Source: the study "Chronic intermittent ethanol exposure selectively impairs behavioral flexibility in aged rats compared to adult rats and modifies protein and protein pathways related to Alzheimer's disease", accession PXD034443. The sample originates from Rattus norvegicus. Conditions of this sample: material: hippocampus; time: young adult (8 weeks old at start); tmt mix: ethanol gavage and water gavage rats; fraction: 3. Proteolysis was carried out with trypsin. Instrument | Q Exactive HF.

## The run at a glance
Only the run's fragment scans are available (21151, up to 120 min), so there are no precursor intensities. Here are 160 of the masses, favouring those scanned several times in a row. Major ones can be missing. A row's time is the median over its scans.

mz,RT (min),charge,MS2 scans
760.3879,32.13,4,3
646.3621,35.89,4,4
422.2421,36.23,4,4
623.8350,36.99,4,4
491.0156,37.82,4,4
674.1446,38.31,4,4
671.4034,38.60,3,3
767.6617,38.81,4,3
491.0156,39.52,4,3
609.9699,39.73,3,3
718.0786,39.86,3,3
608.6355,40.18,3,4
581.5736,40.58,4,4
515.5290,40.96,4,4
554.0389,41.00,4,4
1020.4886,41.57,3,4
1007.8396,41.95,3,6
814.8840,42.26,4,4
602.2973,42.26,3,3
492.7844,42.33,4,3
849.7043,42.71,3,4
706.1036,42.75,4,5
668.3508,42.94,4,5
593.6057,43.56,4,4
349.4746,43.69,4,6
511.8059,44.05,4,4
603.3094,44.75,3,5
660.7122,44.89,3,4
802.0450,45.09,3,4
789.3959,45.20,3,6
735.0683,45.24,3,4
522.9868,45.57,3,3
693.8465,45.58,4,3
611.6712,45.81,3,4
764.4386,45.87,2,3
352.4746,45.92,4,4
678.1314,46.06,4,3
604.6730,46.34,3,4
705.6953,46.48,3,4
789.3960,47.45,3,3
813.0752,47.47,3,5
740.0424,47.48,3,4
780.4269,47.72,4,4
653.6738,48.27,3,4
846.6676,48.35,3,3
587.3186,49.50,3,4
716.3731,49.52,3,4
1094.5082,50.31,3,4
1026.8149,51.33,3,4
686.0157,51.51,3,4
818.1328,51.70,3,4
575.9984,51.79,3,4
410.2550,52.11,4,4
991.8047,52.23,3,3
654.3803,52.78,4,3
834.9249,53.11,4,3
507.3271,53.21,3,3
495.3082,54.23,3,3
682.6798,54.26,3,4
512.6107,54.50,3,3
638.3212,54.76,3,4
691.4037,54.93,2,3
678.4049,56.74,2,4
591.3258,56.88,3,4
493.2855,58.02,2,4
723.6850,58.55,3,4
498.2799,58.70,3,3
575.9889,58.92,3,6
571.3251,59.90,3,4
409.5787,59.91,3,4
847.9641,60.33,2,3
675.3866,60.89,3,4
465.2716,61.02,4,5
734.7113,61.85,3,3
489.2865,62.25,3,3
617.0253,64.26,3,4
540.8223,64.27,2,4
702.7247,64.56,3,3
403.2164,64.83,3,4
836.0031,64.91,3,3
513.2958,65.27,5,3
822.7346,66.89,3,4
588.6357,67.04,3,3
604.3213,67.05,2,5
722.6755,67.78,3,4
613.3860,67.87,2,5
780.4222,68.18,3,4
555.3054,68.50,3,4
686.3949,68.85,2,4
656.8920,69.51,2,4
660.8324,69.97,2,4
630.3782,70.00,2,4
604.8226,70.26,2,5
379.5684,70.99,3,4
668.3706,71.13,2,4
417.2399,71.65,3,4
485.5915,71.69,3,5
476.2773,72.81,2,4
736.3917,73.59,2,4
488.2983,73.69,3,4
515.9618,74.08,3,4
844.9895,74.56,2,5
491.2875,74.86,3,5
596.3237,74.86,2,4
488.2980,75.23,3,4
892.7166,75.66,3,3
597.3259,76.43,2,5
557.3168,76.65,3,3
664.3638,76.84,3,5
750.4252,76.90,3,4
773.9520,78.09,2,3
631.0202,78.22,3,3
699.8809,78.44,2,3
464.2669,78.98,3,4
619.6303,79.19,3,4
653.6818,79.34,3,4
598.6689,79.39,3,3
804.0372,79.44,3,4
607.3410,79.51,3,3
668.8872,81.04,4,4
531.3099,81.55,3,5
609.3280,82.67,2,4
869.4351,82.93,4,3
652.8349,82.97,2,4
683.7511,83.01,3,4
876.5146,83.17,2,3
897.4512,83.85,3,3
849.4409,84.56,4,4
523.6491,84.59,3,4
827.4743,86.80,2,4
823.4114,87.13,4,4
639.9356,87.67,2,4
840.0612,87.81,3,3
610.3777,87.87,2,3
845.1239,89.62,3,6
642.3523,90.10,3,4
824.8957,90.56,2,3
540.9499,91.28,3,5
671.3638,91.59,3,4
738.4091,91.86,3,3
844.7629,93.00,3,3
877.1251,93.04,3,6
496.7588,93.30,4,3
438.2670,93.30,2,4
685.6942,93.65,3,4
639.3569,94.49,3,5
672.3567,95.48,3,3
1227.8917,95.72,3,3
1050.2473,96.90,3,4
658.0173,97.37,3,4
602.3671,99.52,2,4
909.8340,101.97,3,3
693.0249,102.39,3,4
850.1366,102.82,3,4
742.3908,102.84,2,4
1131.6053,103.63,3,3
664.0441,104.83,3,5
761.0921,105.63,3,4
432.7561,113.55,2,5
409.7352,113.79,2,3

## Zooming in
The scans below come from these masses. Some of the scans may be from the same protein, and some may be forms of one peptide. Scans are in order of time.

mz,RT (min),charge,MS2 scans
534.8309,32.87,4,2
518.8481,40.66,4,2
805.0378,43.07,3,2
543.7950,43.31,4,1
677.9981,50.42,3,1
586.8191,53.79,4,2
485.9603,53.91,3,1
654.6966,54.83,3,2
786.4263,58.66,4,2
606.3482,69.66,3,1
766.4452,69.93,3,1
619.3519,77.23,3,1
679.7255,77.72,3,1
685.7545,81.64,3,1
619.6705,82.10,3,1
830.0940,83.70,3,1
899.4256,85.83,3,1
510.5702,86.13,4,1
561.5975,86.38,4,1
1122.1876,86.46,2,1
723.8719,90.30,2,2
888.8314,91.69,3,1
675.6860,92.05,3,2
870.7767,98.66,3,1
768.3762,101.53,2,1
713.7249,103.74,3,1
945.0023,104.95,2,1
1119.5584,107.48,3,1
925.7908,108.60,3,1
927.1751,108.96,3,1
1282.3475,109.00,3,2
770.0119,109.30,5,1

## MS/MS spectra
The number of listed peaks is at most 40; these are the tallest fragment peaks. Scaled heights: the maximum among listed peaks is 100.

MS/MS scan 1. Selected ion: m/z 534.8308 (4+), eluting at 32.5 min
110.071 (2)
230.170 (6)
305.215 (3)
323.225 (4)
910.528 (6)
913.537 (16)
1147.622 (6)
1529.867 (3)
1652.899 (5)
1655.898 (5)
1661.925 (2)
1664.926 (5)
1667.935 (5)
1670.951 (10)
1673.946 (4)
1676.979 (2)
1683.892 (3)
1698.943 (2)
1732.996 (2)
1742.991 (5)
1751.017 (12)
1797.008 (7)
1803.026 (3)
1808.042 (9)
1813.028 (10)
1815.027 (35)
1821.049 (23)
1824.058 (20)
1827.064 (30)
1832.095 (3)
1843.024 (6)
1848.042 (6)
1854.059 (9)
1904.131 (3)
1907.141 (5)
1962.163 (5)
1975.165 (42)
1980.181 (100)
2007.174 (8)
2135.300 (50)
Best match: no reliable match

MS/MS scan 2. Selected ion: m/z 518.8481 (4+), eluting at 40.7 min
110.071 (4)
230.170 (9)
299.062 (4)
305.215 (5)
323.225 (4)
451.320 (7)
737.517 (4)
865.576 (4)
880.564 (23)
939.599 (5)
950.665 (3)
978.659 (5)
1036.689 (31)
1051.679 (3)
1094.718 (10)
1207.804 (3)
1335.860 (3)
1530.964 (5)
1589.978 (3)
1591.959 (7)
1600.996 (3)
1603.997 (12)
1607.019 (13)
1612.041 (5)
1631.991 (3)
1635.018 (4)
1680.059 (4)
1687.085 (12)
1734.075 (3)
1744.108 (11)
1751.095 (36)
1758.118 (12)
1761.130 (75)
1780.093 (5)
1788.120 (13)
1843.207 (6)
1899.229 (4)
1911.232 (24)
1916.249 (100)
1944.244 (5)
Best match: (+304.21)-K(+304.21)QLGPGK(+304.21)K(+304.21), 90%
Fragment assignments: cleaved tag 305.22, y1 451.32, b1 737.52, b2 865.58, a3 950.67, b3 978.66, precursor++ 1036.69, y5 1094.72, y6 1207.80, y7 1335.86

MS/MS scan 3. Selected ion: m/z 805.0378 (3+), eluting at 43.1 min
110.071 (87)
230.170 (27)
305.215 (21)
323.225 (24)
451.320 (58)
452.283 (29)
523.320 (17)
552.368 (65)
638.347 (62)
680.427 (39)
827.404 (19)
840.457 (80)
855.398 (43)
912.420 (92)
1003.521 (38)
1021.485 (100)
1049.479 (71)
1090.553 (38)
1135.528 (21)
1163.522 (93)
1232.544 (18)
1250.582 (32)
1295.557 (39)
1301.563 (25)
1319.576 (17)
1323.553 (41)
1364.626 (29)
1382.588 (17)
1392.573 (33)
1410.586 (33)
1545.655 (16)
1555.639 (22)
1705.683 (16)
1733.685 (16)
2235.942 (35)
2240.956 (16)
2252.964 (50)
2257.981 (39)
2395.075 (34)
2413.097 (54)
Best match: (+304.21)-FADGC(+57.02)GHNC(+57.02)SYC(+57.02)QTK(+304.21), 99%
Fragment assignments: imm. H 110.07, cleaved tag 305.22, y1 451.32, b1 452.28, b2 523.32, y2 552.37, b3 638.35, y3 680.43, a5 827.40, y4 840.46, b5 855.40, b6 912.42, y5 1003.52, a7 1021.49, b7 1049.48, y6 1090.55, a8 1135.53, b8 1163.52, y7 1250.58, a9 1295.56, b9 1323.55, y8 1364.63, a10 1382.59, b10-H2O 1392.57, b10 1410.59, b11-H2O 1555.64, a12 1705.68, b12 1733.69, precursor 2413.10

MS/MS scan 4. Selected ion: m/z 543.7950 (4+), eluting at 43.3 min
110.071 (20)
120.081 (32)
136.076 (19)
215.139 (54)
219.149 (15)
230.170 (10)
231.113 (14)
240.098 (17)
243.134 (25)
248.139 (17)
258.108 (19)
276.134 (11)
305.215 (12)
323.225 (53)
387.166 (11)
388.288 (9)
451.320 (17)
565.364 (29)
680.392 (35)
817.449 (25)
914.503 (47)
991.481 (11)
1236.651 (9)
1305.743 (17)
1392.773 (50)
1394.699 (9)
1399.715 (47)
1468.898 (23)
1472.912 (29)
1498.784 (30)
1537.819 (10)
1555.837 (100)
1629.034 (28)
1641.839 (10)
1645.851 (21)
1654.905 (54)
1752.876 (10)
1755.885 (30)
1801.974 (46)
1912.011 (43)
Best match: (+304.21)-IEQFVYSSPHDNK(+304.21), 90%
Fragment assignments: imm. H 110.07, imm. F 120.08, imm. Y 136.08, cleaved tag 305.22, y1 451.32, y2 565.36, y3 680.39, y4 817.45, y5 914.50

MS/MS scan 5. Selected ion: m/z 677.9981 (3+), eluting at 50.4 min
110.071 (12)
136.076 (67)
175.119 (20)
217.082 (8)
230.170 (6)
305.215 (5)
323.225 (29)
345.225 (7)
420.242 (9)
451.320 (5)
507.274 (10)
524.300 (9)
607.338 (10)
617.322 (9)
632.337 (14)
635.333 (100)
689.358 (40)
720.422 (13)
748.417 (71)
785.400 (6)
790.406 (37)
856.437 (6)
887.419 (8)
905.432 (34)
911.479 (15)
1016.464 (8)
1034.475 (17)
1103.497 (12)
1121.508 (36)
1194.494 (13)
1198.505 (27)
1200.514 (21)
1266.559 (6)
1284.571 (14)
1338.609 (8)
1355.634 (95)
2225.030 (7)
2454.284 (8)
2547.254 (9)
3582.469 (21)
Best match: (+304.21)-DSQIYSEDTGGTEAVR, 99%
Fragment assignments: imm. Y 136.08, y1 175.12, int(SE) 217.08, cleaved tag 305.22, y3 345.23, b1 420.24, b2 507.27, a3 607.34, b3-H2O 617.32, y6 632.34, b3 635.33, y7 689.36, a4 720.42, b4 748.42, y8 790.41, y9-H2O 887.42, y9 905.43, b5 911.48, y10-H2O 1016.46, y10 1034.48, y11-H2O 1103.50, y11 1121.51, y12-H2O 1266.56, y12 1284.57

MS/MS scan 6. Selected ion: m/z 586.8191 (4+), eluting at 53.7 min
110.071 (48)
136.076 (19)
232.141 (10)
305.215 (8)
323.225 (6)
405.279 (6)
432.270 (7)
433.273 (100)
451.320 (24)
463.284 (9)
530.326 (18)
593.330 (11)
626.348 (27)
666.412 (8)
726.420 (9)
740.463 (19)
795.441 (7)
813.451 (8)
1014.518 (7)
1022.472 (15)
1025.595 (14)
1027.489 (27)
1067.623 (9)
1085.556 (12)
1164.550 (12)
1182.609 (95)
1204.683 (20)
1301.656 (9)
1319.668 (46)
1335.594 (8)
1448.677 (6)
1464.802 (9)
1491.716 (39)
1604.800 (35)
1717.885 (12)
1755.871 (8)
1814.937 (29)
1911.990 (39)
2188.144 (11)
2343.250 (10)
Best match: no reliable match

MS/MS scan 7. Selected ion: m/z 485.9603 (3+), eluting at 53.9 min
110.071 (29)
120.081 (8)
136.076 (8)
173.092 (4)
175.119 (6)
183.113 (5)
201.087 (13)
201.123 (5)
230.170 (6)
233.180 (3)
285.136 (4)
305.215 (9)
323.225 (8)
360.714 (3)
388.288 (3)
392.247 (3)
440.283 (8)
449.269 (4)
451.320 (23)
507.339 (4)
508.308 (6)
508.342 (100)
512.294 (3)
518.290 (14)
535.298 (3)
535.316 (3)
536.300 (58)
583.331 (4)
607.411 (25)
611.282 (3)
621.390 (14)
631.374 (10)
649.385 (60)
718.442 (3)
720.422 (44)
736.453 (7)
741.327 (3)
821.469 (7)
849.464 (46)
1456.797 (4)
Best match: (+304.21)-SGSIAEVGK(+304.21), 99%
Fragment assignments: int(AE-CO) 173.09, int(SI-H2O) 183.11, int(AE) 201.09, int(SI) 201.12, cleaved tag 305.22, b1 392.25, b2 449.27, y1 451.32, a3 508.31, y2 508.34, b3-H2O 518.29, b3 536.30, y3 607.41, a4 621.39, b4-H2O 631.37, b4 649.39, y4-H2O 718.44, b5 720.42, y4 736.45, a6 821.47, b6 849.46

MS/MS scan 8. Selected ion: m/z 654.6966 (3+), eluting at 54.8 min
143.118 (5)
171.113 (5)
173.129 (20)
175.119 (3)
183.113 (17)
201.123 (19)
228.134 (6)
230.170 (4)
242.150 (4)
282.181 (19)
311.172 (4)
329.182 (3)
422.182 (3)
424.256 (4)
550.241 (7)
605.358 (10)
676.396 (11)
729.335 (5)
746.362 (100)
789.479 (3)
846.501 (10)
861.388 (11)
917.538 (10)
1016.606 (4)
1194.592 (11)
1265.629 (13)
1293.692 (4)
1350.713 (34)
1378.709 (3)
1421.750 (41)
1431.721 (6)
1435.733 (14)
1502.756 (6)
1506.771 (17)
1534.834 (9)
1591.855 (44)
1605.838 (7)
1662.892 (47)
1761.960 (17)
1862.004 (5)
Best match: VTVAGLAGK(+304.21)DPVQC(+57.02)SR, 99%
Fragment assignments: int(VA-CO) 143.12, int(VA) 171.11, a2 173.13, y1 175.12, b2-H2O 183.11, b2 201.12, int(VQ) 228.13, int(AGL) 242.15, b3-H2O 282.18, int(TVAG) 329.18, y3 422.18, y4 550.24, int(GK(+304.21)D) 605.36, int(AGK(+304.21)D) 676.40, y6-NH3 729.34, y6 746.36, y7 861.39, y8 1293.69, y9 1350.71, y10 1421.75, y11 1534.83, y12 1591.86, y13 1662.89, y14 1761.96

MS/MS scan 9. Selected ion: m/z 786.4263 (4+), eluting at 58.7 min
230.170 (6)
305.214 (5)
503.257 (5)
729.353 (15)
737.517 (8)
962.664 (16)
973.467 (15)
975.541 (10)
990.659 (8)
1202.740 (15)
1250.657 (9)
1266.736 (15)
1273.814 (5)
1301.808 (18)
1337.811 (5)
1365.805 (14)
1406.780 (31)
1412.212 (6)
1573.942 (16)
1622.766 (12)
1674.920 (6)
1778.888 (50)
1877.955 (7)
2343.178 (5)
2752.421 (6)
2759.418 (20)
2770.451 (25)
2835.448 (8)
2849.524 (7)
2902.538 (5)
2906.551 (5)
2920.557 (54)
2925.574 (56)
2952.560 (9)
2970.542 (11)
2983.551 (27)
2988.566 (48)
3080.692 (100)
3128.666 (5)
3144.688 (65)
Best match: (+304.21)-K(+304.21)GPVM(+15.99)EVPC(+57.02)DK(+304.21)PFPEEQAR, 90%
Fragment assignments: cleaved tag 305.21, y4 503.26, y6 729.35, b1 737.52, a4 962.66, y8 973.47, b4 990.66, b6-CH4SO 1202.74, b6 1266.74, b7-CH4SO 1301.81, a7 1337.81, b7 1365.81

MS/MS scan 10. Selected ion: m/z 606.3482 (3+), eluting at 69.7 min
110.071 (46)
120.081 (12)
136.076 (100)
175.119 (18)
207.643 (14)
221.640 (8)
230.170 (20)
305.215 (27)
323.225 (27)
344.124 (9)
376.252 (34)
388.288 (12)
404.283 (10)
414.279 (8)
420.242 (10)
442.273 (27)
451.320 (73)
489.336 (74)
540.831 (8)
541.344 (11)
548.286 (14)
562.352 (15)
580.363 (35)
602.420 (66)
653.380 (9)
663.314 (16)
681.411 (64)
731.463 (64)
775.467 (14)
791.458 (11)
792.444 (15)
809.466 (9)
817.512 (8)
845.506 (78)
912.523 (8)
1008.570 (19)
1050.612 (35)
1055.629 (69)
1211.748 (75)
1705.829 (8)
Best match: (+304.21)-AILENYQTEK(+304.21), 99%
Fragment assignments: imm. Y 136.08, cleaved tag 305.22, b1 376.25, y1 451.32, b2 489.34, y2-H2O 562.35, y2 580.36, b3 602.42, y3 681.41, b4 731.46, y4-H2O 791.46, y4-NH3 792.44, y4 809.47, a5 817.51, b5 845.51, b6 1008.57

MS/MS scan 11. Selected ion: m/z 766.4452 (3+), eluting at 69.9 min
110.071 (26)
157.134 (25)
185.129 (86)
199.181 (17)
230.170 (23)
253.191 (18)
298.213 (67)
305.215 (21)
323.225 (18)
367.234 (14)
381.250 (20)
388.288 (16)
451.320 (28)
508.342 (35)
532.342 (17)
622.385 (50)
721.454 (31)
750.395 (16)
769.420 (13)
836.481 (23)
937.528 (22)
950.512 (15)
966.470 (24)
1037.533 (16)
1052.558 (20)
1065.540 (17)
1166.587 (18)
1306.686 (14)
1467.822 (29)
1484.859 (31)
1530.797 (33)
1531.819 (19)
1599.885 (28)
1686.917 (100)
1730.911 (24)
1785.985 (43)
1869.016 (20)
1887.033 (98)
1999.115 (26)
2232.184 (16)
Best match: IALITVSDK(+304.21)DTDVNGK(+304.21), 99%
Fragment assignments: a2 157.13, b2 185.13, b3 298.21, cleaved tag 305.22, y1 451.32, y2 508.34, y3 622.39, y4 721.45, int(SDK(+304.21)D) 750.40, y5 836.48, y6 937.53, y7 1052.56, y8-NH3 1467.82, y8 1484.86, y9 1599.89, y10 1686.92, y11 1785.99, y12-H2O 1869.02, y12 1887.03

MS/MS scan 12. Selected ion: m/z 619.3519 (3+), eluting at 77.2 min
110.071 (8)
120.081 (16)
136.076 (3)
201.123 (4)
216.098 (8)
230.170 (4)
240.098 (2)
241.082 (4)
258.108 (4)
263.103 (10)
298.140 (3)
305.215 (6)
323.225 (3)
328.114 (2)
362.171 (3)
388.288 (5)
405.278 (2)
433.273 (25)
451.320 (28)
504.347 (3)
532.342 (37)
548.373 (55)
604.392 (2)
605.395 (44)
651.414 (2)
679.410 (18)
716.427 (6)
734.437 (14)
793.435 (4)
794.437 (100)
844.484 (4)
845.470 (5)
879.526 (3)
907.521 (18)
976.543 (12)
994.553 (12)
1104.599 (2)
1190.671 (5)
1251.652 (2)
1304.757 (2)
Best match: (+304.21)-QVFDLSQEGPK(+304.21), 99%
Fragment assignments: imm. F 120.08, int(LS) 201.12, int(SQ) 216.10, int(QE-H2O) 240.10, int(QE) 258.11, int(FD) 263.10, cleaved tag 305.22, int(VFD) 362.17, a1 405.28, b1 433.27, y1 451.32, a2 504.35, b2 532.34, y2 548.37, y3 605.40, a3 651.41, b3 679.41, y4-H2O 716.43, y4 734.44, b4 794.44, y5-H2O 844.48, y5-NH3 845.47, a5 879.53, b5 907.52, b6-H2O 976.54, b6 994.55, b7-H2O 1104.60, b8 1251.65

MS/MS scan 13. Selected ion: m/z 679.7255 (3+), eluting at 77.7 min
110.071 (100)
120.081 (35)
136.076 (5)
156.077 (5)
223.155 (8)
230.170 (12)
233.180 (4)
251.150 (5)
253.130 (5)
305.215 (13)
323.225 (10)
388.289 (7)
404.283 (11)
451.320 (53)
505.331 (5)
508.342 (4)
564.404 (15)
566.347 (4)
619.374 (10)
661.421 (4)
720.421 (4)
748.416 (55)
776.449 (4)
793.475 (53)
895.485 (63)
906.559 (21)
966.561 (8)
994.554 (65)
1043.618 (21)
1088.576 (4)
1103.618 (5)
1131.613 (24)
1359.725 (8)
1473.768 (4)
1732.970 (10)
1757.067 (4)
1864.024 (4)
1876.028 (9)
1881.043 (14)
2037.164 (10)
Best match: (+304.21)-VTNEFVHIN(+0.98)NLK(+304.21), 85%; alternatively (+304.21)-VTNEFVHINN(+0.98)LK(+304.21), 10%
Positional isomers that this scan does not fully resolve.
Fragment assignments for the first candidate: imm. H 110.07, imm. F 120.08, int(HI-CO) 223.16, int(HI) 251.15, cleaved tag 305.22, b1 404.28, y1 451.32, b2 505.33, y2 564.40, b3 619.37, y3-NH3 661.42, a4 720.42, b4 748.42, y4-NH3 776.45, y4 793.48, b5 895.49, y5 906.56, a6 966.56, b6 994.55, y6 1043.62, a7 1103.62, b7 1131.61, b9 1359.73, b10 1473.77, precursor 2037.16

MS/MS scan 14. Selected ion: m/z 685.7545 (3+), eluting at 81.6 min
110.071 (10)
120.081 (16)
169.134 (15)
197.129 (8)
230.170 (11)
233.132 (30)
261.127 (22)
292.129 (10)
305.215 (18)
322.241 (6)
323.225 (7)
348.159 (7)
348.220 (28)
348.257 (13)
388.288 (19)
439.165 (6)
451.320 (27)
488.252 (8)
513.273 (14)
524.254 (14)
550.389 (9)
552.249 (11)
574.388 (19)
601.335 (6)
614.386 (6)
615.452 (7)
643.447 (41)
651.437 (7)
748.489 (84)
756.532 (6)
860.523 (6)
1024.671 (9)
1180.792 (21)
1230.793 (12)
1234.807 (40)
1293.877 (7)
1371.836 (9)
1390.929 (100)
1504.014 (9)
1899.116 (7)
Best match: M(+15.99)LSGFIPLK(+304.21)PTVK(+304.21), 99%
Fragment assignments: imm. F 120.08, b2-CH4SO 197.13, a2 233.13, b2 261.13, int(SGF) 292.13, cleaved tag 305.22, b3 348.16, y1 451.32, b5-CH4SO 488.25, a5 524.25, y2 550.39, b5 552.25, b6-CH4SO 601.34, int(PLK(+304.21)) 643.45, y3 651.44, y4 748.49, int(IPLK(+304.21)) 756.53, y5 1180.79, y6 1293.88, y7 1390.93, y8 1504.01

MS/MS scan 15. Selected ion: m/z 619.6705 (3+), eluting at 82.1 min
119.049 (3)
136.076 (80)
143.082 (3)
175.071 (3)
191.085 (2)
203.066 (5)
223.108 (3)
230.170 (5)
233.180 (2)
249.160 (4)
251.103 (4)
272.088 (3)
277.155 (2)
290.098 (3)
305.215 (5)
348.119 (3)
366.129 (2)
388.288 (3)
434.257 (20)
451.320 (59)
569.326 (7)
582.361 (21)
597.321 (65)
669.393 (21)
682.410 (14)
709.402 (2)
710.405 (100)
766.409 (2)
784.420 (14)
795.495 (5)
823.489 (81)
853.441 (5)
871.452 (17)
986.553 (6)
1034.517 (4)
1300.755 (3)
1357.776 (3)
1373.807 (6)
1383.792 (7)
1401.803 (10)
Best match: (+304.21)-EYILYSDSMK(+304.21), 99%
Fragment assignments: imm. Y 136.08, int(SD-CO) 175.07, int(SD) 203.07, int(YS-CO) 223.11, int(YI-CO) 249.16, int(YS) 251.10, int(SDS-H2O) 272.09, int(YI) 277.16, int(SDS) 290.10, cleaved tag 305.22, int(YSD-H2O) 348.12, int(YSD) 366.13, b1 434.26, y1 451.32, a2 569.33, y2 582.36, b2 597.32, y3 669.39, a3 682.41, b3 710.41, y4-H2O 766.41, y4 784.42, a4 795.50, b4 823.49, y5-H2O 853.44, y5 871.45, b5 986.55, y6 1034.52

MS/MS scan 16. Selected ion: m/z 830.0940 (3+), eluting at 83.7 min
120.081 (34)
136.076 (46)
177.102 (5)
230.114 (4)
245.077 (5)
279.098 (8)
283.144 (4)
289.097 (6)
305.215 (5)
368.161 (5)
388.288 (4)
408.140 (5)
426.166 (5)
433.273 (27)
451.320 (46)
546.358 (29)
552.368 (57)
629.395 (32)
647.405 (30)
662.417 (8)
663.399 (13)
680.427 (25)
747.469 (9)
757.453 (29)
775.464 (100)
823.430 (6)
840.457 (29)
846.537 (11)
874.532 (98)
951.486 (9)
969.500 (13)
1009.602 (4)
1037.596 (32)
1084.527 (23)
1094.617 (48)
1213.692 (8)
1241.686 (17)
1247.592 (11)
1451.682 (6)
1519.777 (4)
Best match: (+304.21)-QITQVYGFYDEC(+57.02)QTK(+304.21), 99%
Fragment assignments: imm. F 120.08, imm. Y 136.08, int(TQ) 230.11, int(DE) 245.08, int(YD) 279.10, int(C(+57.02)Q) 289.10, cleaved tag 305.22, int(YGF) 368.16, int(YDE) 408.14, int(FYD) 426.17, b1 433.27, y1 451.32, b2 546.36, y2 552.37, b3-H2O 629.40, b3 647.41, y3-H2O 662.42, y3-NH3 663.40, y3 680.43, a4 747.47, b4-H2O 757.45, b4 775.46, y4-NH3 823.43, y4 840.46, a5 846.54, b5 874.53, y5-H2O 951.49, y5 969.50, a6 1009.60, b6 1037.60, y6 1084.53, b7 1094.62, a8 1213.69, b8 1241.69, y7 1247.59, y9 1451.68, b10 1519.78

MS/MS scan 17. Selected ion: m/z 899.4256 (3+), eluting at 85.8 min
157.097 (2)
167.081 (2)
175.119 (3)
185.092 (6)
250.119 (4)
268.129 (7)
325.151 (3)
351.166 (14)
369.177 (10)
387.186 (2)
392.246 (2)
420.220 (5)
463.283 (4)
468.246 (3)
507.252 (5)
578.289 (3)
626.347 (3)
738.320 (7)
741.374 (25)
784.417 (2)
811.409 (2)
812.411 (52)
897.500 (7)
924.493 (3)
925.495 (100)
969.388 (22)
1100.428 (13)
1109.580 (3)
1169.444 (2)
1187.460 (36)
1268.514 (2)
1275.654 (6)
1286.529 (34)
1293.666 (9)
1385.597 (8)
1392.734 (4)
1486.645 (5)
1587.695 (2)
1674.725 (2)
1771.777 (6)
Best match: (+304.21)-SAYDALPSTTVVSMAC(+57.02)C(+57.02)ASGSTR, 99%
Fragment assignments: int(PS-CO) 157.10, int(PS-H2O) 167.08, y1 175.12, int(PS) 185.09, int(PSTT) 387.19, b1 392.25, y4 420.22, b2 463.28, y5 507.25, y6 578.29, b3 626.35, y7 738.32, b4 741.37, a5 784.42, b5 812.41, a6 897.50, b6 925.50, y9 969.39, y10 1100.43, b8 1109.58, y11-H2O 1169.44, y11 1187.46, y12-H2O 1268.51, y12 1286.53, b10-H2O 1293.67, y13 1385.60, b11-H2O 1392.73, y14 1486.65, y15 1587.70, y16 1674.73, y17 1771.78

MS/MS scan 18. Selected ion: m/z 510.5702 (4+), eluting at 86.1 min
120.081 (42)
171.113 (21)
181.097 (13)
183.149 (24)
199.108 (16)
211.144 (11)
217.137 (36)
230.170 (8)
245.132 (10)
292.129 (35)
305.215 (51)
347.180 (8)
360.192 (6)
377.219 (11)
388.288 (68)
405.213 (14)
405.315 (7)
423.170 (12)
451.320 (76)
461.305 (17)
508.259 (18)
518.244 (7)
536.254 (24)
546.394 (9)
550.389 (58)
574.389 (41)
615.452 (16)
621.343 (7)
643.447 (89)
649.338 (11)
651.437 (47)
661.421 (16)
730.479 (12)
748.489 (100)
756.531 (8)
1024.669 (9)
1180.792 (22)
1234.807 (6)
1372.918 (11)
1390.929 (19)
Compared with scan 14, the neutral mass is about 15.99 Da lighter. Shared peaks include scan 14's y1, y2, y3, y4, y5 and y7. Moved by the same mass: scan 14's b2 to 245.13, b5 to 536.25.
Best match: MLSGFIPLK(+304.21)PTVK(+304.21), 99%
Fragment assignments: imm. F 120.08, int(PT-CO) 171.11, int(PT-H2O) 181.10, int(IP-CO) 183.15, int(PT) 199.11, int(IP) 211.14, a2 217.14, b2 245.13, int(SGF) 292.13, cleaved tag 305.22, int(LSGF) 405.21, y1 451.32, a5 508.26, b5-H2O 518.24, b5 536.25, int(LK(+304.21)) 546.39, y2 550.39, a6 621.34, int(PLK(+304.21)) 643.45, b6 649.34, y3 651.44, y4-H2O 730.48, y4 748.49, int(IPLK(+304.21)) 756.53, y5 1180.79, y7-H2O 1372.92, y7 1390.93

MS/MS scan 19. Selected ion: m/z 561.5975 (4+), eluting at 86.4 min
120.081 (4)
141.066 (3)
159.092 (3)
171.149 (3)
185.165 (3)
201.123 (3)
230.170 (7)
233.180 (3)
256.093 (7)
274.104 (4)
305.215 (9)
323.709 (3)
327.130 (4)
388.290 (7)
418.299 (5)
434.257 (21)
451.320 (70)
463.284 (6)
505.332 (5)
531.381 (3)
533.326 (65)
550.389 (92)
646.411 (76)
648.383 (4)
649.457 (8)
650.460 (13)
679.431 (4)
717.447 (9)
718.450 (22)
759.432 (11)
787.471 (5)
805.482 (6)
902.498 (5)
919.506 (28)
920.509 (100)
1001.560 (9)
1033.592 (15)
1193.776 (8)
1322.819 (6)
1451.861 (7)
Best match: (+304.21)-ITELK(+304.21)EEIEVK(+304.21), 99%
Fragment assignments: cleaved tag 305.22, b1 418.30, y1 451.32, y2 550.39, b3 648.38, y3 679.43, b5 1193.78, b6 1322.82, b7 1451.86

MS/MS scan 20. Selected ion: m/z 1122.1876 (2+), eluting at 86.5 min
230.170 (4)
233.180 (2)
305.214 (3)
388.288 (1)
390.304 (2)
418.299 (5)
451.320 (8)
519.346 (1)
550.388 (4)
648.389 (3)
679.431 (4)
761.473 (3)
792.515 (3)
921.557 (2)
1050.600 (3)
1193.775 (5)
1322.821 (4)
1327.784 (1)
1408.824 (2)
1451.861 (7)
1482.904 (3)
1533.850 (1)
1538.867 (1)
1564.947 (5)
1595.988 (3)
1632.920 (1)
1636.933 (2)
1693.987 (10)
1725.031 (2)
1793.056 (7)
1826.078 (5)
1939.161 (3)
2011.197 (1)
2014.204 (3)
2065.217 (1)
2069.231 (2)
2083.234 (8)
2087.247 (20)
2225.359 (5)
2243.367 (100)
Same neutral mass as scan 19, at another charge and at about the same time. Shared peaks include that scan's b1, b3, b5, b6, b7, y1, y2 and y3.
Best match: (+304.21)-ITELK(+304.21)EEIEVK(+304.21), 99%
Fragment assignments: cleaved tag 305.21, a1 390.30, b1 418.30, y1 451.32, b2 519.35, y2 550.39, b3 648.39, y3 679.43, b4 761.47, y4 792.52, y5 921.56, y6 1050.60, b5 1193.78, b6 1322.82, b7 1451.86, y7 1482.90, b8 1564.95, y8 1595.99, b9 1693.99, y9 1725.03, b10 1793.06, y10 1826.08, precursor 2243.37

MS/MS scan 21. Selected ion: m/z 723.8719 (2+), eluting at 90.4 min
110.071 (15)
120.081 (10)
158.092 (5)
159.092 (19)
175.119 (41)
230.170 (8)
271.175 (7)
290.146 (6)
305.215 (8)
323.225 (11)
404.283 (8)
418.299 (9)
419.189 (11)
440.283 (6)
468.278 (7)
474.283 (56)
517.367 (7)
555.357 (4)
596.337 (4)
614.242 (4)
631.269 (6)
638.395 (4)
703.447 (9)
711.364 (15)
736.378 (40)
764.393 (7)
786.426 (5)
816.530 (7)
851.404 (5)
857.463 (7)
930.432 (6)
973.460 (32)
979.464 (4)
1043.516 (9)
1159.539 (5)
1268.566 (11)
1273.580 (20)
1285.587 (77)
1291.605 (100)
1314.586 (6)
Best match: (+304.21)-YQDFDWLR, 99%
Fragment assignments: imm. F 120.08, y1-NH3 158.09, imm. W 159.09, y1 175.12, y2-NH3 271.18, cleaved tag 305.22, a1 440.28, b1 468.28, y3 474.28, b2 596.34, b3 711.36, y5 736.38, y6 851.40, b5 973.46, y7 979.46, b6 1159.54

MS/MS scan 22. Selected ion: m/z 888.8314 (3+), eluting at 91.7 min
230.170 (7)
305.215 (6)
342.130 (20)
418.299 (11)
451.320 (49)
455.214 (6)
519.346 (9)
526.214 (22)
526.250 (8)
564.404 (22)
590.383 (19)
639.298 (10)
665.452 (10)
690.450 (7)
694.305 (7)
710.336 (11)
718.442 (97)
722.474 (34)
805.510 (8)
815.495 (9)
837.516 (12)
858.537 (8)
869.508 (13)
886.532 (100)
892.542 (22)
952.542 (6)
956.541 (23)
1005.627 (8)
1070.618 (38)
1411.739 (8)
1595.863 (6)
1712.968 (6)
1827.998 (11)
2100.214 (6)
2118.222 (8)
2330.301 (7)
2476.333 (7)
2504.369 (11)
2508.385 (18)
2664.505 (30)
Best match: (+304.21)-LTAQPAPSPEDLALSM(+15.99)GTIK(+304.21), 99%
Fragment assignments: cleaved tag 305.22, int(PED) 342.13, b1 418.30, y1 451.32, int(PEDL) 455.21, b2 519.35, int(PSPED) 526.21, int(PEDLA) 526.25, y2 564.40, b3 590.38, int(PSPEDL) 639.30, y3 665.45, a4 690.45, b4 718.44, y4 722.47, y5-CH4SO 805.51, b5 815.50, a6 858.54, y5 869.51, b6 886.53, y6-CH4SO 892.54, y6 956.54, y7-CH4SO 1005.63, b8 1070.62, b11 1411.74, b13 1595.86

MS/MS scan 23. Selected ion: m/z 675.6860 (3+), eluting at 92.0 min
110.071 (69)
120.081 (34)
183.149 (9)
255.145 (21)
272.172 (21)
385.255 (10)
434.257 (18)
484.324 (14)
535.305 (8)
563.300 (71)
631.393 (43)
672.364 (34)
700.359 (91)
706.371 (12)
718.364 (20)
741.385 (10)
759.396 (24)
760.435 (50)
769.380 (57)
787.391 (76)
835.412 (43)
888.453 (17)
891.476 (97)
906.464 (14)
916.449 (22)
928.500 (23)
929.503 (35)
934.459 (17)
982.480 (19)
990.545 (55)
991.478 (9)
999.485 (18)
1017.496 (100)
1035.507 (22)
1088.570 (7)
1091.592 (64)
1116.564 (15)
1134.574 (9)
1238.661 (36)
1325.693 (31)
Best match: (+304.21)-EEHSFTVMEFVLPR, 99%
Fragment assignments: imm. H 110.07, imm. F 120.08, y2-NH3 255.15, y2 272.17, y3 385.26, b1 434.26, y4 484.32, a2 535.31, b2 563.30, y5 631.39, a3 672.36, b3 700.36, a4 759.40, y6 760.44, b4-H2O 769.38, b4 787.39, y7 891.48, a5 906.46, b5-H2O 916.45, b5 934.46, y8 990.55, b6-H2O 1017.50, b6 1035.51, y9 1091.59, b7-H2O 1116.56, b7 1134.57, y10 1238.66, y11 1325.69

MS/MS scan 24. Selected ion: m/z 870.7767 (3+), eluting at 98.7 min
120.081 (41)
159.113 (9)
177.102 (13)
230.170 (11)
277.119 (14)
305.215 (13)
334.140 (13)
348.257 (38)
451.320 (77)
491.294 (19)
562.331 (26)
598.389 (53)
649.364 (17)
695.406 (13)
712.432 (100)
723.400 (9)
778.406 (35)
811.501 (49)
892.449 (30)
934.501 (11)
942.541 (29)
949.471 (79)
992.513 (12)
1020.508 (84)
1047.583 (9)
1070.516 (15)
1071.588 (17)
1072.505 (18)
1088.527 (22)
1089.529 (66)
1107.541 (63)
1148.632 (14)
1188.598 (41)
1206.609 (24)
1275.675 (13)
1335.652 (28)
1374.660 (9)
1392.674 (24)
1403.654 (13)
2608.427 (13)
Best match: (+304.21)-WASENGASVEGFEMVNFK(+304.21), 99%
Fragment assignments: imm. F 120.08, int(FE) 277.12, cleaved tag 305.22, int(EGF) 334.14, y1 451.32, b1 491.29, b2 562.33, y2 598.39, b3 649.36, y3-NH3 695.41, y3 712.43, b4 778.41, y4 811.50, b5 892.45, y5 942.54, b6 949.47, a7 992.51, b7 1020.51, y6 1071.59, b8-H2O 1089.53, b8 1107.54, b9-H2O 1188.60, b9 1206.61, y8 1275.68, b10 1335.65, b11-H2O 1374.66, b11 1392.67

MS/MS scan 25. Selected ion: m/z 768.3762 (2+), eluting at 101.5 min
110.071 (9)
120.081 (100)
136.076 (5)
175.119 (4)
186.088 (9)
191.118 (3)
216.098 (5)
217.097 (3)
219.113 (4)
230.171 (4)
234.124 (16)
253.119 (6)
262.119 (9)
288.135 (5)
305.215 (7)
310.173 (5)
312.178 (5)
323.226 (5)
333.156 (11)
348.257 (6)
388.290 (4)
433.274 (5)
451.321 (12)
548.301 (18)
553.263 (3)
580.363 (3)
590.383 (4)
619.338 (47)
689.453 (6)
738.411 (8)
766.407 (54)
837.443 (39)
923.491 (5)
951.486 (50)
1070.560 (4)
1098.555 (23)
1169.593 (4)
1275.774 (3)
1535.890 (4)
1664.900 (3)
Best match: (+304.21)-QDAFANFANFS, 99%
Fragment assignments: imm. F 120.08, int(AN) 186.09, int(AF-CO) 191.12, int(AF) 219.11, int(NF-CO) 234.12, y2 253.12, int(NF) 262.12, cleaved tag 305.22, int(FAN) 333.16, b1 433.27, b2 548.30, b3 619.34, a4 738.41, b4 766.41, b5 837.44, a6 923.49, b6 951.49, a7 1070.56, b7 1098.56, b8 1169.59

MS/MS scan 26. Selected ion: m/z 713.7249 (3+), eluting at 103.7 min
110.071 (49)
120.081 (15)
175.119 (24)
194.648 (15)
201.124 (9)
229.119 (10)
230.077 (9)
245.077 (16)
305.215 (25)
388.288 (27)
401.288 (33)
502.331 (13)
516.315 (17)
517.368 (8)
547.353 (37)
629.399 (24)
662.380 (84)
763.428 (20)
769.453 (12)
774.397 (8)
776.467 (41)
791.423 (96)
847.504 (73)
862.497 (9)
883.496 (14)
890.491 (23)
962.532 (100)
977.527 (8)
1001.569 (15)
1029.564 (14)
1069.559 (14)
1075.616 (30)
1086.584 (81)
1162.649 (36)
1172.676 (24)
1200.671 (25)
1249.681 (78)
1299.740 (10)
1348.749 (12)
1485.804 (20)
Best match: K(+304.21)NDEVSSLDAFLDLIR, 98%
Fragment assignments: imm. F 120.08, y1 175.12, int(SL) 201.12, int(EV) 229.12, int(ND) 230.08, int(DE) 245.08, cleaved tag 305.22, y3 401.29, y4 516.32, b2 547.35, y5 629.40, b3 662.38, a4 763.43, b4-NH3 774.40, y6 776.47, b4 791.42, y7 847.50, a5 862.50, b5 890.49, y8 962.53, b6 977.53, y9 1075.62, y10 1162.65, y11 1249.68, y12 1348.75

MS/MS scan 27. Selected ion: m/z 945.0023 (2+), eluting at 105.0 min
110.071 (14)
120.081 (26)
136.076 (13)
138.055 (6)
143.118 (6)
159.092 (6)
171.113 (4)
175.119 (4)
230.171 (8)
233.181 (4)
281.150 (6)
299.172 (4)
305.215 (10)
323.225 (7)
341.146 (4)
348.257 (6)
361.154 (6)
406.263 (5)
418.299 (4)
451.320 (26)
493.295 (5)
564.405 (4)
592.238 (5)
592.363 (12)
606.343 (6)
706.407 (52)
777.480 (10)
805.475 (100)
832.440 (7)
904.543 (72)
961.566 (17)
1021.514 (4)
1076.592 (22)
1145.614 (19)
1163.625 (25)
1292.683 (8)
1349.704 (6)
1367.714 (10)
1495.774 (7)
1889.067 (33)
Best match: (+304.21)-TSVNVVGDSFGAGIVY, 99%
Fragment assignments: imm. F 120.08, imm. Y 136.08, int(GI-CO) 143.12, int(GI) 171.11, y2 281.15, int(GAGI) 299.17, cleaved tag 305.22, b1 406.26, b2 493.30, b3 592.36, b4 706.41, a5 777.48, b5 805.48, b6 904.54, b7 961.57, b8 1076.59, b9-H2O 1145.61, b9 1163.63, b10-H2O 1292.68, b11-H2O 1349.70, b11 1367.71, b13 1495.77

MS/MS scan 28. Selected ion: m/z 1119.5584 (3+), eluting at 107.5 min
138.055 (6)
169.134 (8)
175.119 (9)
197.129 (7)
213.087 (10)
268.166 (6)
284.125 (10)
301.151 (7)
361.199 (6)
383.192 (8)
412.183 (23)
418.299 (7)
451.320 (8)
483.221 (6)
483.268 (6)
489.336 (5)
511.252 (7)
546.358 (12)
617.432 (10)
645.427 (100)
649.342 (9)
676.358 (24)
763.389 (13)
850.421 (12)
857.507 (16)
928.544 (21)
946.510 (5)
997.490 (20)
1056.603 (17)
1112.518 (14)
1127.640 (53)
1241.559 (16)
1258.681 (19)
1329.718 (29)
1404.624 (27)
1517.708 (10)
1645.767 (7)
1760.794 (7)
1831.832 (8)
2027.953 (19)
Best match: (+304.21)-LAGVPDAQAMAPVADQLYEDFSSPFAWR, 99%
Fragment assignments: int(VP-CO) 169.13, y1 175.12, int(VP) 197.13, int(PD) 213.09, int(APV) 268.17, int(PDA) 284.13, y2 361.20, int(VPDA) 383.19, int(PDAQ) 412.18, b1 418.30, int(PDAQA) 483.22, b2 489.34, int(PVADQ) 511.25, b3 546.36, a4 617.43, b4 645.43, y5 676.36, y6 763.39, y7 850.42, b6 857.51, b7 928.54, y8 997.49, b8 1056.60, y9 1112.52, b9 1127.64, y10 1241.56, b10 1258.68, b11 1329.72, y11 1404.62, y12 1517.71, y13 1645.77, y14 1760.79, y15 1831.83, y17 2027.95

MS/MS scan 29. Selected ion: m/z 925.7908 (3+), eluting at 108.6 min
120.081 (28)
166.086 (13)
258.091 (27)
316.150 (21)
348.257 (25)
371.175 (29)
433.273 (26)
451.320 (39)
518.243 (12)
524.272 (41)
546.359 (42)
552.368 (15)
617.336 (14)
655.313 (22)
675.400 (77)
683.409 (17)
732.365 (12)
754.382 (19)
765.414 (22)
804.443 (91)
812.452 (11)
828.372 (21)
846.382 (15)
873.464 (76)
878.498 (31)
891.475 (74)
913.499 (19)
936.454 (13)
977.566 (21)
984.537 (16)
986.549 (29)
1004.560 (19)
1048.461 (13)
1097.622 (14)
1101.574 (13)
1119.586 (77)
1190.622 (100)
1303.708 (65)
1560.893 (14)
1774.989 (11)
Best match: (+304.21)-QLEESLDALPC(+57.02)LFGPSSMASTAF, 90%
Fragment assignments: imm. F 120.08, y1 166.09, int(PC(+57.02)) 258.09, int(SLD) 316.15, int(LPC(+57.02)) 371.18, b1 433.27, int(PC(+57.02)LF) 518.24, b2 546.36, b3 675.40, b4 804.44, b5-H2O 873.46, b5 891.48, b6-H2O 986.55, b6 1004.56, b7-H2O 1101.57, b7 1119.59, b8 1190.62, b9 1303.71
Probable second peptide in the scan: (+304.21)-VTEMLVNVLNIC(+57.02)SDDELGSEEDGFDGATAAAR [z=4] - y7 617.34, y8 732.37, b4 765.41, b5 878.50, y10 936.45, b6 977.57

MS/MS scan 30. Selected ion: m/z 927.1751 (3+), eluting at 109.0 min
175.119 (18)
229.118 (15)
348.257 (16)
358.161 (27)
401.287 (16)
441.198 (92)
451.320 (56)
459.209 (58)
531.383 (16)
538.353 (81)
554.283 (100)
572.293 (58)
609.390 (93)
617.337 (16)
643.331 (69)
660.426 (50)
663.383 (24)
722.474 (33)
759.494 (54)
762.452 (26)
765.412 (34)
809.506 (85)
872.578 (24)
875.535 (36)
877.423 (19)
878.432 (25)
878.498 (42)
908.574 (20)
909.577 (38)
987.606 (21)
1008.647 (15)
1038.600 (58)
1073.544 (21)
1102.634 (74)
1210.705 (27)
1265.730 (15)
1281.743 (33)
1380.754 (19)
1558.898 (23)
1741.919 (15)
Best match: (+304.21)-LIEVLDDPAEDNLYLVFDLLR, 99%
Fragment assignments: y1 175.12, y3 401.29, int(LDDP) 441.20, b2 531.38, b3 660.43, y5 663.38, b4 759.49, y6 762.45, b5 872.58, y7 875.54, b6 987.61, y8 1038.60, b7 1102.63, y10 1265.73, y11 1380.75, b13 1741.92

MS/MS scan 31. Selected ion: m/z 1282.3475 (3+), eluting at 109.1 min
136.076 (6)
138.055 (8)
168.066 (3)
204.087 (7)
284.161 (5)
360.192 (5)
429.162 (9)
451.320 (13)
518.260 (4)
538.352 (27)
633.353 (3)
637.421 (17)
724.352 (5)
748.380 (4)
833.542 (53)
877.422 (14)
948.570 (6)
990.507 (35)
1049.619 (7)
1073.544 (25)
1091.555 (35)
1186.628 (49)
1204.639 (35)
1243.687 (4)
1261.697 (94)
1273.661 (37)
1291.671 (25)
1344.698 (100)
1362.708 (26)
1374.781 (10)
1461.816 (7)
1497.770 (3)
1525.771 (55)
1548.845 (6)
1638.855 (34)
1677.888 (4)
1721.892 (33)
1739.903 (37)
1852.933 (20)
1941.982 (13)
Best match: (+304.21)-GGVDDEITLSAYITMALLESSLPDTDPVVSK(+304.21), 99%
Fragment assignments: imm. Y 136.08, int(PDTD) 429.16, y1 451.32, y2 538.35, b4 633.35, y3 637.42, b5 748.38, y5 833.54, b6 877.42, y6 948.57, b7 990.51, y7 1049.62, b8-H2O 1073.54, b8 1091.56, b9-H2O 1186.63, b9 1204.64, y9-H2O 1243.69, y9 1261.70, b10-H2O 1273.66, b10 1291.67, b11-H2O 1344.70, b11 1362.71, y10 1374.78, y11 1461.82, a12 1497.77, b12 1525.77, y12 1548.85, b13 1638.86, y13 1677.89, b14-H2O 1721.89, b14 1739.90, b15-H2O 1852.93, b16 1941.98

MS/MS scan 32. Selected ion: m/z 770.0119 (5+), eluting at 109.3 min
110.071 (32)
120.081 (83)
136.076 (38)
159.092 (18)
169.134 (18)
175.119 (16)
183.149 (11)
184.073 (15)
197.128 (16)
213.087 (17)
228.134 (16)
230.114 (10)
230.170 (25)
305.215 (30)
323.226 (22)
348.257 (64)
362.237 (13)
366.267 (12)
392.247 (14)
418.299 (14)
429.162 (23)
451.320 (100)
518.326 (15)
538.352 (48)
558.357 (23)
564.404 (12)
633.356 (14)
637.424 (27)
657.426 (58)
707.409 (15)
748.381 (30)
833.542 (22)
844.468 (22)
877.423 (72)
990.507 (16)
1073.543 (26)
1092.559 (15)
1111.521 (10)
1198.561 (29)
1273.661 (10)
Best match: (+304.21)-GGVDDEITLSAYITMALLESSLPDTDPVVSK(+304.21) at M+1, 90%
Fragment assignments: imm. Y 136.08, int(PV-CO) 169.13, int(PV) 197.13, int(PD) 213.09, cleaved tag 305.22, b1 362.24, int(PDTD) 429.16, y1 451.32, b3 518.33, y2 538.35, b4 633.36, y3 637.42, b5 748.38, y5 833.54, b6 877.42, b7 990.51, b8-H2O 1073.54, b10-H2O 1273.66

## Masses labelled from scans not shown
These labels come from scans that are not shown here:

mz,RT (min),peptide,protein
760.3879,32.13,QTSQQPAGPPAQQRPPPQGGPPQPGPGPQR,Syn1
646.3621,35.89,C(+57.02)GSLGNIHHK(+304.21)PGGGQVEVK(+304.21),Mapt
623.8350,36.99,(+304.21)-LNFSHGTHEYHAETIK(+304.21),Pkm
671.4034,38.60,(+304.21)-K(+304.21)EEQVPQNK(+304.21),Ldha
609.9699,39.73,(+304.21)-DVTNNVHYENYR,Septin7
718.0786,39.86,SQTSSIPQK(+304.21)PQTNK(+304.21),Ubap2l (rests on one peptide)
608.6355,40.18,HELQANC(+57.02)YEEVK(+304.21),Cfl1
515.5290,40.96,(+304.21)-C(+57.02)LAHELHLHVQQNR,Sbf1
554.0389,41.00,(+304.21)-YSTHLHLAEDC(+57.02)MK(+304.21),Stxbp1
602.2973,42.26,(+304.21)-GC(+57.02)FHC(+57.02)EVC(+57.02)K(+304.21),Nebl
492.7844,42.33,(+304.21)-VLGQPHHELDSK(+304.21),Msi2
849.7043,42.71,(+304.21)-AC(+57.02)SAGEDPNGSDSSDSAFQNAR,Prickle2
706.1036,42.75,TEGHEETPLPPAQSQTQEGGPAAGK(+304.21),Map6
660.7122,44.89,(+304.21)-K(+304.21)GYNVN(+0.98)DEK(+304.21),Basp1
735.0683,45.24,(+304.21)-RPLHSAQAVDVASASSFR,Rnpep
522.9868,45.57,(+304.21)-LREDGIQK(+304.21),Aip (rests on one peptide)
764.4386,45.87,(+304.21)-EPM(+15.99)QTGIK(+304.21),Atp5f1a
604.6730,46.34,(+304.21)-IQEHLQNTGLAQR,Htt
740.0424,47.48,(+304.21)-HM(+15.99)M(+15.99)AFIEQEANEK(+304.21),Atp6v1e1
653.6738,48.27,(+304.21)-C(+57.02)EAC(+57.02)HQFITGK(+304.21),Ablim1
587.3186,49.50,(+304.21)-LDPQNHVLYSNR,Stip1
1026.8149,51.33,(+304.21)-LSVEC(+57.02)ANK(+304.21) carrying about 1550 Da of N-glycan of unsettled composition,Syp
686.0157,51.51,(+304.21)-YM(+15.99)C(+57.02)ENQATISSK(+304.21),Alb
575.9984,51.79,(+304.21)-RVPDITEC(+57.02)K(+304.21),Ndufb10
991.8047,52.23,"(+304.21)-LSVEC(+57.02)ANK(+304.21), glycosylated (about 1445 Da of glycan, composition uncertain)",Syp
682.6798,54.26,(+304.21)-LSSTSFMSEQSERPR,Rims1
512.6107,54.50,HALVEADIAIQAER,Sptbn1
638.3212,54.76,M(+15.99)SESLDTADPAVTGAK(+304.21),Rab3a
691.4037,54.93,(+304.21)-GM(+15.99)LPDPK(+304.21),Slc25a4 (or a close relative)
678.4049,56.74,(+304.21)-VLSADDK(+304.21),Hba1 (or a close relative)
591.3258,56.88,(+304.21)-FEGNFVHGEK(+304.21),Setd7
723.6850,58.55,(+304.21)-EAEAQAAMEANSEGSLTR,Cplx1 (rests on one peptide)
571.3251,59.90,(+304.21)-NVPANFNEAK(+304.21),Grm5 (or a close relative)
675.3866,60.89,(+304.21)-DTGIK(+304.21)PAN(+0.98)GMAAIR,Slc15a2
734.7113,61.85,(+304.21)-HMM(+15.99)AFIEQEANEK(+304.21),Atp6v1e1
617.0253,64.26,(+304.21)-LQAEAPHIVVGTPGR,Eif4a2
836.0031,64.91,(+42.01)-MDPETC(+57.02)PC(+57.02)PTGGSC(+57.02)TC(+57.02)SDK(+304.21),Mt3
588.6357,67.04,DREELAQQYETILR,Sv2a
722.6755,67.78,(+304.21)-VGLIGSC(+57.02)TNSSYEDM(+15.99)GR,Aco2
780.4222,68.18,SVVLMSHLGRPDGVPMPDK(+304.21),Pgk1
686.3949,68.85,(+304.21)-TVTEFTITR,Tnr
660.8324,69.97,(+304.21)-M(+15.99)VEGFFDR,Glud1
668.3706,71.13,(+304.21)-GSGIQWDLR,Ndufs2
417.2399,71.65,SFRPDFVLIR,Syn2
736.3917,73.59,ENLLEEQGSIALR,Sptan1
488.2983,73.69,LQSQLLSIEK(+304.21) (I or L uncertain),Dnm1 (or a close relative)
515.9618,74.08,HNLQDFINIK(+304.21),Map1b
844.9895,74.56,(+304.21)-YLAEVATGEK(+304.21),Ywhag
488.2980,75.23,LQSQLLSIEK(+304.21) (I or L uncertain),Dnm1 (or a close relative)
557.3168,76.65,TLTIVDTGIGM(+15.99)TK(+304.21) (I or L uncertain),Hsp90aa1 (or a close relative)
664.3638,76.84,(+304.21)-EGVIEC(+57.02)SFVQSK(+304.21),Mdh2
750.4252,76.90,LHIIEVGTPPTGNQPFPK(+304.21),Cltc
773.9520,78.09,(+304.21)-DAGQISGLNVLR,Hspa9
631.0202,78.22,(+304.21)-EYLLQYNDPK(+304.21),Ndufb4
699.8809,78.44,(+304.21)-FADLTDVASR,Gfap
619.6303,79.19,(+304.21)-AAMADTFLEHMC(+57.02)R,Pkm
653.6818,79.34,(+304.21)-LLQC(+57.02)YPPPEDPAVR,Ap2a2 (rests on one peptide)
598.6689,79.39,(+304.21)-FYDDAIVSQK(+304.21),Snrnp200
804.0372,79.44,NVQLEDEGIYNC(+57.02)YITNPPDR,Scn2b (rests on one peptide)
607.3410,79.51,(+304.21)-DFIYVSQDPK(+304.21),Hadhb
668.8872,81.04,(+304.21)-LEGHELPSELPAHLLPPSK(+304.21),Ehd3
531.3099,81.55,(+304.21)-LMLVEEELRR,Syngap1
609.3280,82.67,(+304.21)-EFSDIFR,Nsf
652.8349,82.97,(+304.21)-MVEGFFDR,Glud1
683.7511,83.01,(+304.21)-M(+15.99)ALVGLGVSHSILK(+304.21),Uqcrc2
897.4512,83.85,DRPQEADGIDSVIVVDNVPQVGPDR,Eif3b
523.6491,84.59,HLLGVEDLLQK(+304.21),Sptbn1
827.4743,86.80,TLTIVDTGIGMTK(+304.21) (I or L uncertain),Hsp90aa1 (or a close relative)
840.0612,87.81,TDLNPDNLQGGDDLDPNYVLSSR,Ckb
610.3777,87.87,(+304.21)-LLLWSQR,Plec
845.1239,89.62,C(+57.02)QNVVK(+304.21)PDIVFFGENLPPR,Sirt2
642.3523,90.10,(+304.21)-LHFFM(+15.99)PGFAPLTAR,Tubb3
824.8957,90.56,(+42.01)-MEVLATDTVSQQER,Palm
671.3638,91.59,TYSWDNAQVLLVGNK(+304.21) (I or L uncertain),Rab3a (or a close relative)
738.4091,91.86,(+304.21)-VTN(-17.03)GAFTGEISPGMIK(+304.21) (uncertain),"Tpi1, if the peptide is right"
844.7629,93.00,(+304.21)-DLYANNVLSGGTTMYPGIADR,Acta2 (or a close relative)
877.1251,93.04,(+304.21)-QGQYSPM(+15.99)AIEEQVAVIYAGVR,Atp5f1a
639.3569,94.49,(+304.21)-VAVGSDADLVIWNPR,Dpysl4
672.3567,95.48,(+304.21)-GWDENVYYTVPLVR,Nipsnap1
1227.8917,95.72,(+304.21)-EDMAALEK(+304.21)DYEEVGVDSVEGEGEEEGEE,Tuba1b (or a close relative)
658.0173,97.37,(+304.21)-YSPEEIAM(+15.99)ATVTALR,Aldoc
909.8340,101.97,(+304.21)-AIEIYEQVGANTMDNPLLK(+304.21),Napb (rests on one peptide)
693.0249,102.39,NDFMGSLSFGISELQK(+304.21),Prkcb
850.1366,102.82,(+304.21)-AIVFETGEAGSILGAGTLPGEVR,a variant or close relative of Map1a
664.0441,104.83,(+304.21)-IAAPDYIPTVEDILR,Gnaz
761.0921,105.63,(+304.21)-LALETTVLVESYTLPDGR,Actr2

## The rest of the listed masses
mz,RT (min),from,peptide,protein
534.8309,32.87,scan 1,unknown,-
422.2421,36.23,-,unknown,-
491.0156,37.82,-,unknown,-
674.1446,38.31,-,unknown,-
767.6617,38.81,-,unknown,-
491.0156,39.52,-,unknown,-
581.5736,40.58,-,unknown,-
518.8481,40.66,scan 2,(+304.21)-K(+304.21)QLGPGK(+304.21)K(+304.21),Slc1a2
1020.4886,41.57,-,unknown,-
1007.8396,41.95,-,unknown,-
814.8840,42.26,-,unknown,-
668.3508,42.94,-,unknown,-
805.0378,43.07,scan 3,(+304.21)-FADGC(+57.02)GHNC(+57.02)SYC(+57.02)QTK(+304.21),Rims2
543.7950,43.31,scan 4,(+304.21)-IEQFVYSSPHDNK(+304.21),Sars1
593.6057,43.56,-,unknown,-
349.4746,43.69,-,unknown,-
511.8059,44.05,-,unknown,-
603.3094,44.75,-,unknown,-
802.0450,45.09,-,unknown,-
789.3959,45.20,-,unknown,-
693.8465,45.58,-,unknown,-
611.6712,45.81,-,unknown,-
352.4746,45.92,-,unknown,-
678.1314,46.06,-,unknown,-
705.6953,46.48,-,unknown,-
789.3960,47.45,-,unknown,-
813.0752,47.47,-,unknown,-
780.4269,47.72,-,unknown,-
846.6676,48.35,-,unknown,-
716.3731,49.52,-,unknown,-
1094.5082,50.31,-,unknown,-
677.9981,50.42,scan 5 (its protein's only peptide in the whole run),(+304.21)-DSQIYSEDTGGTEAVR,Gba2 (rests on one peptide)
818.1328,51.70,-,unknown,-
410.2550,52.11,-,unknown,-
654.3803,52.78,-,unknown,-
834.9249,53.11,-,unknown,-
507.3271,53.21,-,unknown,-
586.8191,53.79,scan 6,unknown,-
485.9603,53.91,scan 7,(+304.21)-SGSIAEVGK(+304.21),Agl
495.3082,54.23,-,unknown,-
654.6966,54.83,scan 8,VTVAGLAGK(+304.21)DPVQC(+57.02)SR,Park7
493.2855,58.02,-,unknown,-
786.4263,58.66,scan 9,(+304.21)-K(+304.21)GPVM(+15.99)EVPC(+57.02)DK(+304.21)PFPEEQAR,Camkk1
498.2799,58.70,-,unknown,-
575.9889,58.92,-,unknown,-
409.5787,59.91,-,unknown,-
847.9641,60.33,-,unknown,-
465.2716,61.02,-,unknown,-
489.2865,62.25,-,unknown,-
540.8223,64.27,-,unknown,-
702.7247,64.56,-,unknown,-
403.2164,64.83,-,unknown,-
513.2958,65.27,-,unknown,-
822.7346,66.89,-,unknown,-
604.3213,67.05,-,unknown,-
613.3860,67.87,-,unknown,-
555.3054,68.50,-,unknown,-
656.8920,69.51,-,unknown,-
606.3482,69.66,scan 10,(+304.21)-AILENYQTEK(+304.21),Sars1
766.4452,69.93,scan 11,IALITVSDK(+304.21)DTDVNGK(+304.21),Pcdh9
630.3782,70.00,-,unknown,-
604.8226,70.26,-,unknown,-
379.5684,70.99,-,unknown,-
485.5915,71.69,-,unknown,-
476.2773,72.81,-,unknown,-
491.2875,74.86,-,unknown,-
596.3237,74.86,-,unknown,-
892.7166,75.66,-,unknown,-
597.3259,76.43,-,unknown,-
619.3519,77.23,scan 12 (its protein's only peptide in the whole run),(+304.21)-QVFDLSQEGPK(+304.21),Dgki (rests on one peptide)
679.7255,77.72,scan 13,(+304.21)-VTNEFVHIN(+0.98)NLK(+304.21) (site uncertain),Ppp6c
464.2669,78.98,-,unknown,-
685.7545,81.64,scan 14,M(+15.99)LSGFIPLK(+304.21)PTVK(+304.21),A1i3 (or a close relative)
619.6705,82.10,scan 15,(+304.21)-EYILYSDSMK(+304.21),Snx30
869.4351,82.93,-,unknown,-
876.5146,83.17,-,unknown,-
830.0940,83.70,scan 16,(+304.21)-QITQVYGFYDEC(+57.02)QTK(+304.21),Ppp6c
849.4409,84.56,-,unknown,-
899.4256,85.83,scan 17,(+304.21)-SAYDALPSTTVVSMAC(+57.02)C(+57.02)ASGSTR,Agl
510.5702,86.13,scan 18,MLSGFIPLK(+304.21)PTVK(+304.21),A1i3 (or a close relative)
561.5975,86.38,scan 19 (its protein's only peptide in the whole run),(+304.21)-ITELK(+304.21)EEIEVK(+304.21),Pfdn4 (rests on one peptide)
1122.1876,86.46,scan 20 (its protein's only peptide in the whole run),(+304.21)-ITELK(+304.21)EEIEVK(+304.21),Pfdn4 (rests on one peptide)
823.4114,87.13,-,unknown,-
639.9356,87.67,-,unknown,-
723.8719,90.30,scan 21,(+304.21)-YQDFDWLR,Snx30
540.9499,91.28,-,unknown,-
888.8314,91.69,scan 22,(+304.21)-LTAQPAPSPEDLALSM(+15.99)GTIK(+304.21),A1i3 (or a close relative)
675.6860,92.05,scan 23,(+304.21)-EEHSFTVMEFVLPR,A1i3 (or a close relative)
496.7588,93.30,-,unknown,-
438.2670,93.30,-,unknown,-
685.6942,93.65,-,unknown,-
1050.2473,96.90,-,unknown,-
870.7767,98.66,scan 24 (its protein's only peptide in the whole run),(+304.21)-WASENGASVEGFEMVNFK(+304.21),Setd3 (rests on one peptide)
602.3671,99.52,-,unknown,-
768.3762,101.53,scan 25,(+304.21)-QDAFANFANFS,Clint1
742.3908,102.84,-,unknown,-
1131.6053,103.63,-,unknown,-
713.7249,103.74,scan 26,K(+304.21)NDEVSSLDAFLDLIR,Slc1a2
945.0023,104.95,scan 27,(+304.21)-TSVNVVGDSFGAGIVY,Slc1a2
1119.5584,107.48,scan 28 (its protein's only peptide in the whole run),(+304.21)-LAGVPDAQAMAPVADQLYEDFSSPFAWR,Hdhd3 (rests on one peptide)
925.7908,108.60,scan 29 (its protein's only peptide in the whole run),(+304.21)-QLEESLDALPC(+57.02)LFGPSSMASTAF,Ripor1 (rests on one peptide)
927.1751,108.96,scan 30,(+304.21)-LIEVLDDPAEDNLYLVFDLLR,Camkk1
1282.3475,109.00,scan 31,(+304.21)-GGVDDEITLSAYITMALLESSLPDTDPVVSK(+304.21),A1i3 (or a close relative)
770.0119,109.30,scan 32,(+304.21)-GGVDDEITLSAYITMALLESSLPDTDPVVSK(+304.21) at M+1,A1i3 (or a close relative)
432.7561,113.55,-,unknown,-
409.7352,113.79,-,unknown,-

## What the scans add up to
- Scans 2, 26 and 27: 3 peptides of Excitatory amino acid transporter 2 (Slc1a2, P31596). These scans cover residues 151-173 and 478-493 of its 573 residues.
- Scans 4 and 10: 2 peptides of Serine--tRNA ligase, cytoplasmic (Sars1, Q6P799). These scans cover residues 324-336 and 439-448 of its 512 residues.
- Scans 7 and 17: 2 peptides of Glycogen debranching enzyme (Agl, A6HVA9). These scans cover residues 636-658 and 978-986 of its 1532 residues.
- Scans 9 and 30: 2 peptides of Calcium/calmodulin-dependent protein kinase kinase 1 (Camkk1, P97756). These scans cover residues 214-253 of its 505 residues.
- Scans 13 and 16: 2 peptides of Serine/threonine-protein phosphatase 6 catalytic subunit (Ppp6c, Q64620). These scans cover residues 118-132 and 220-231 of its 305 residues.
- Scans 14, 18, 22, 23, 31 and 32: 4 peptides of Alpha-1-inhibitor 3 (A1i3, P14046). These scans cover residues 215-228, 1096-1126, 1220-1239 and 1388-1400 of its 1477 residues. Each could also come from a close relative.
- Scans 15 and 21: 2 peptides of Sorting nexin-30 (Snx30, A0A0G2JUF2). These scans cover residues 133-140 and 329-338 of its 470 residues.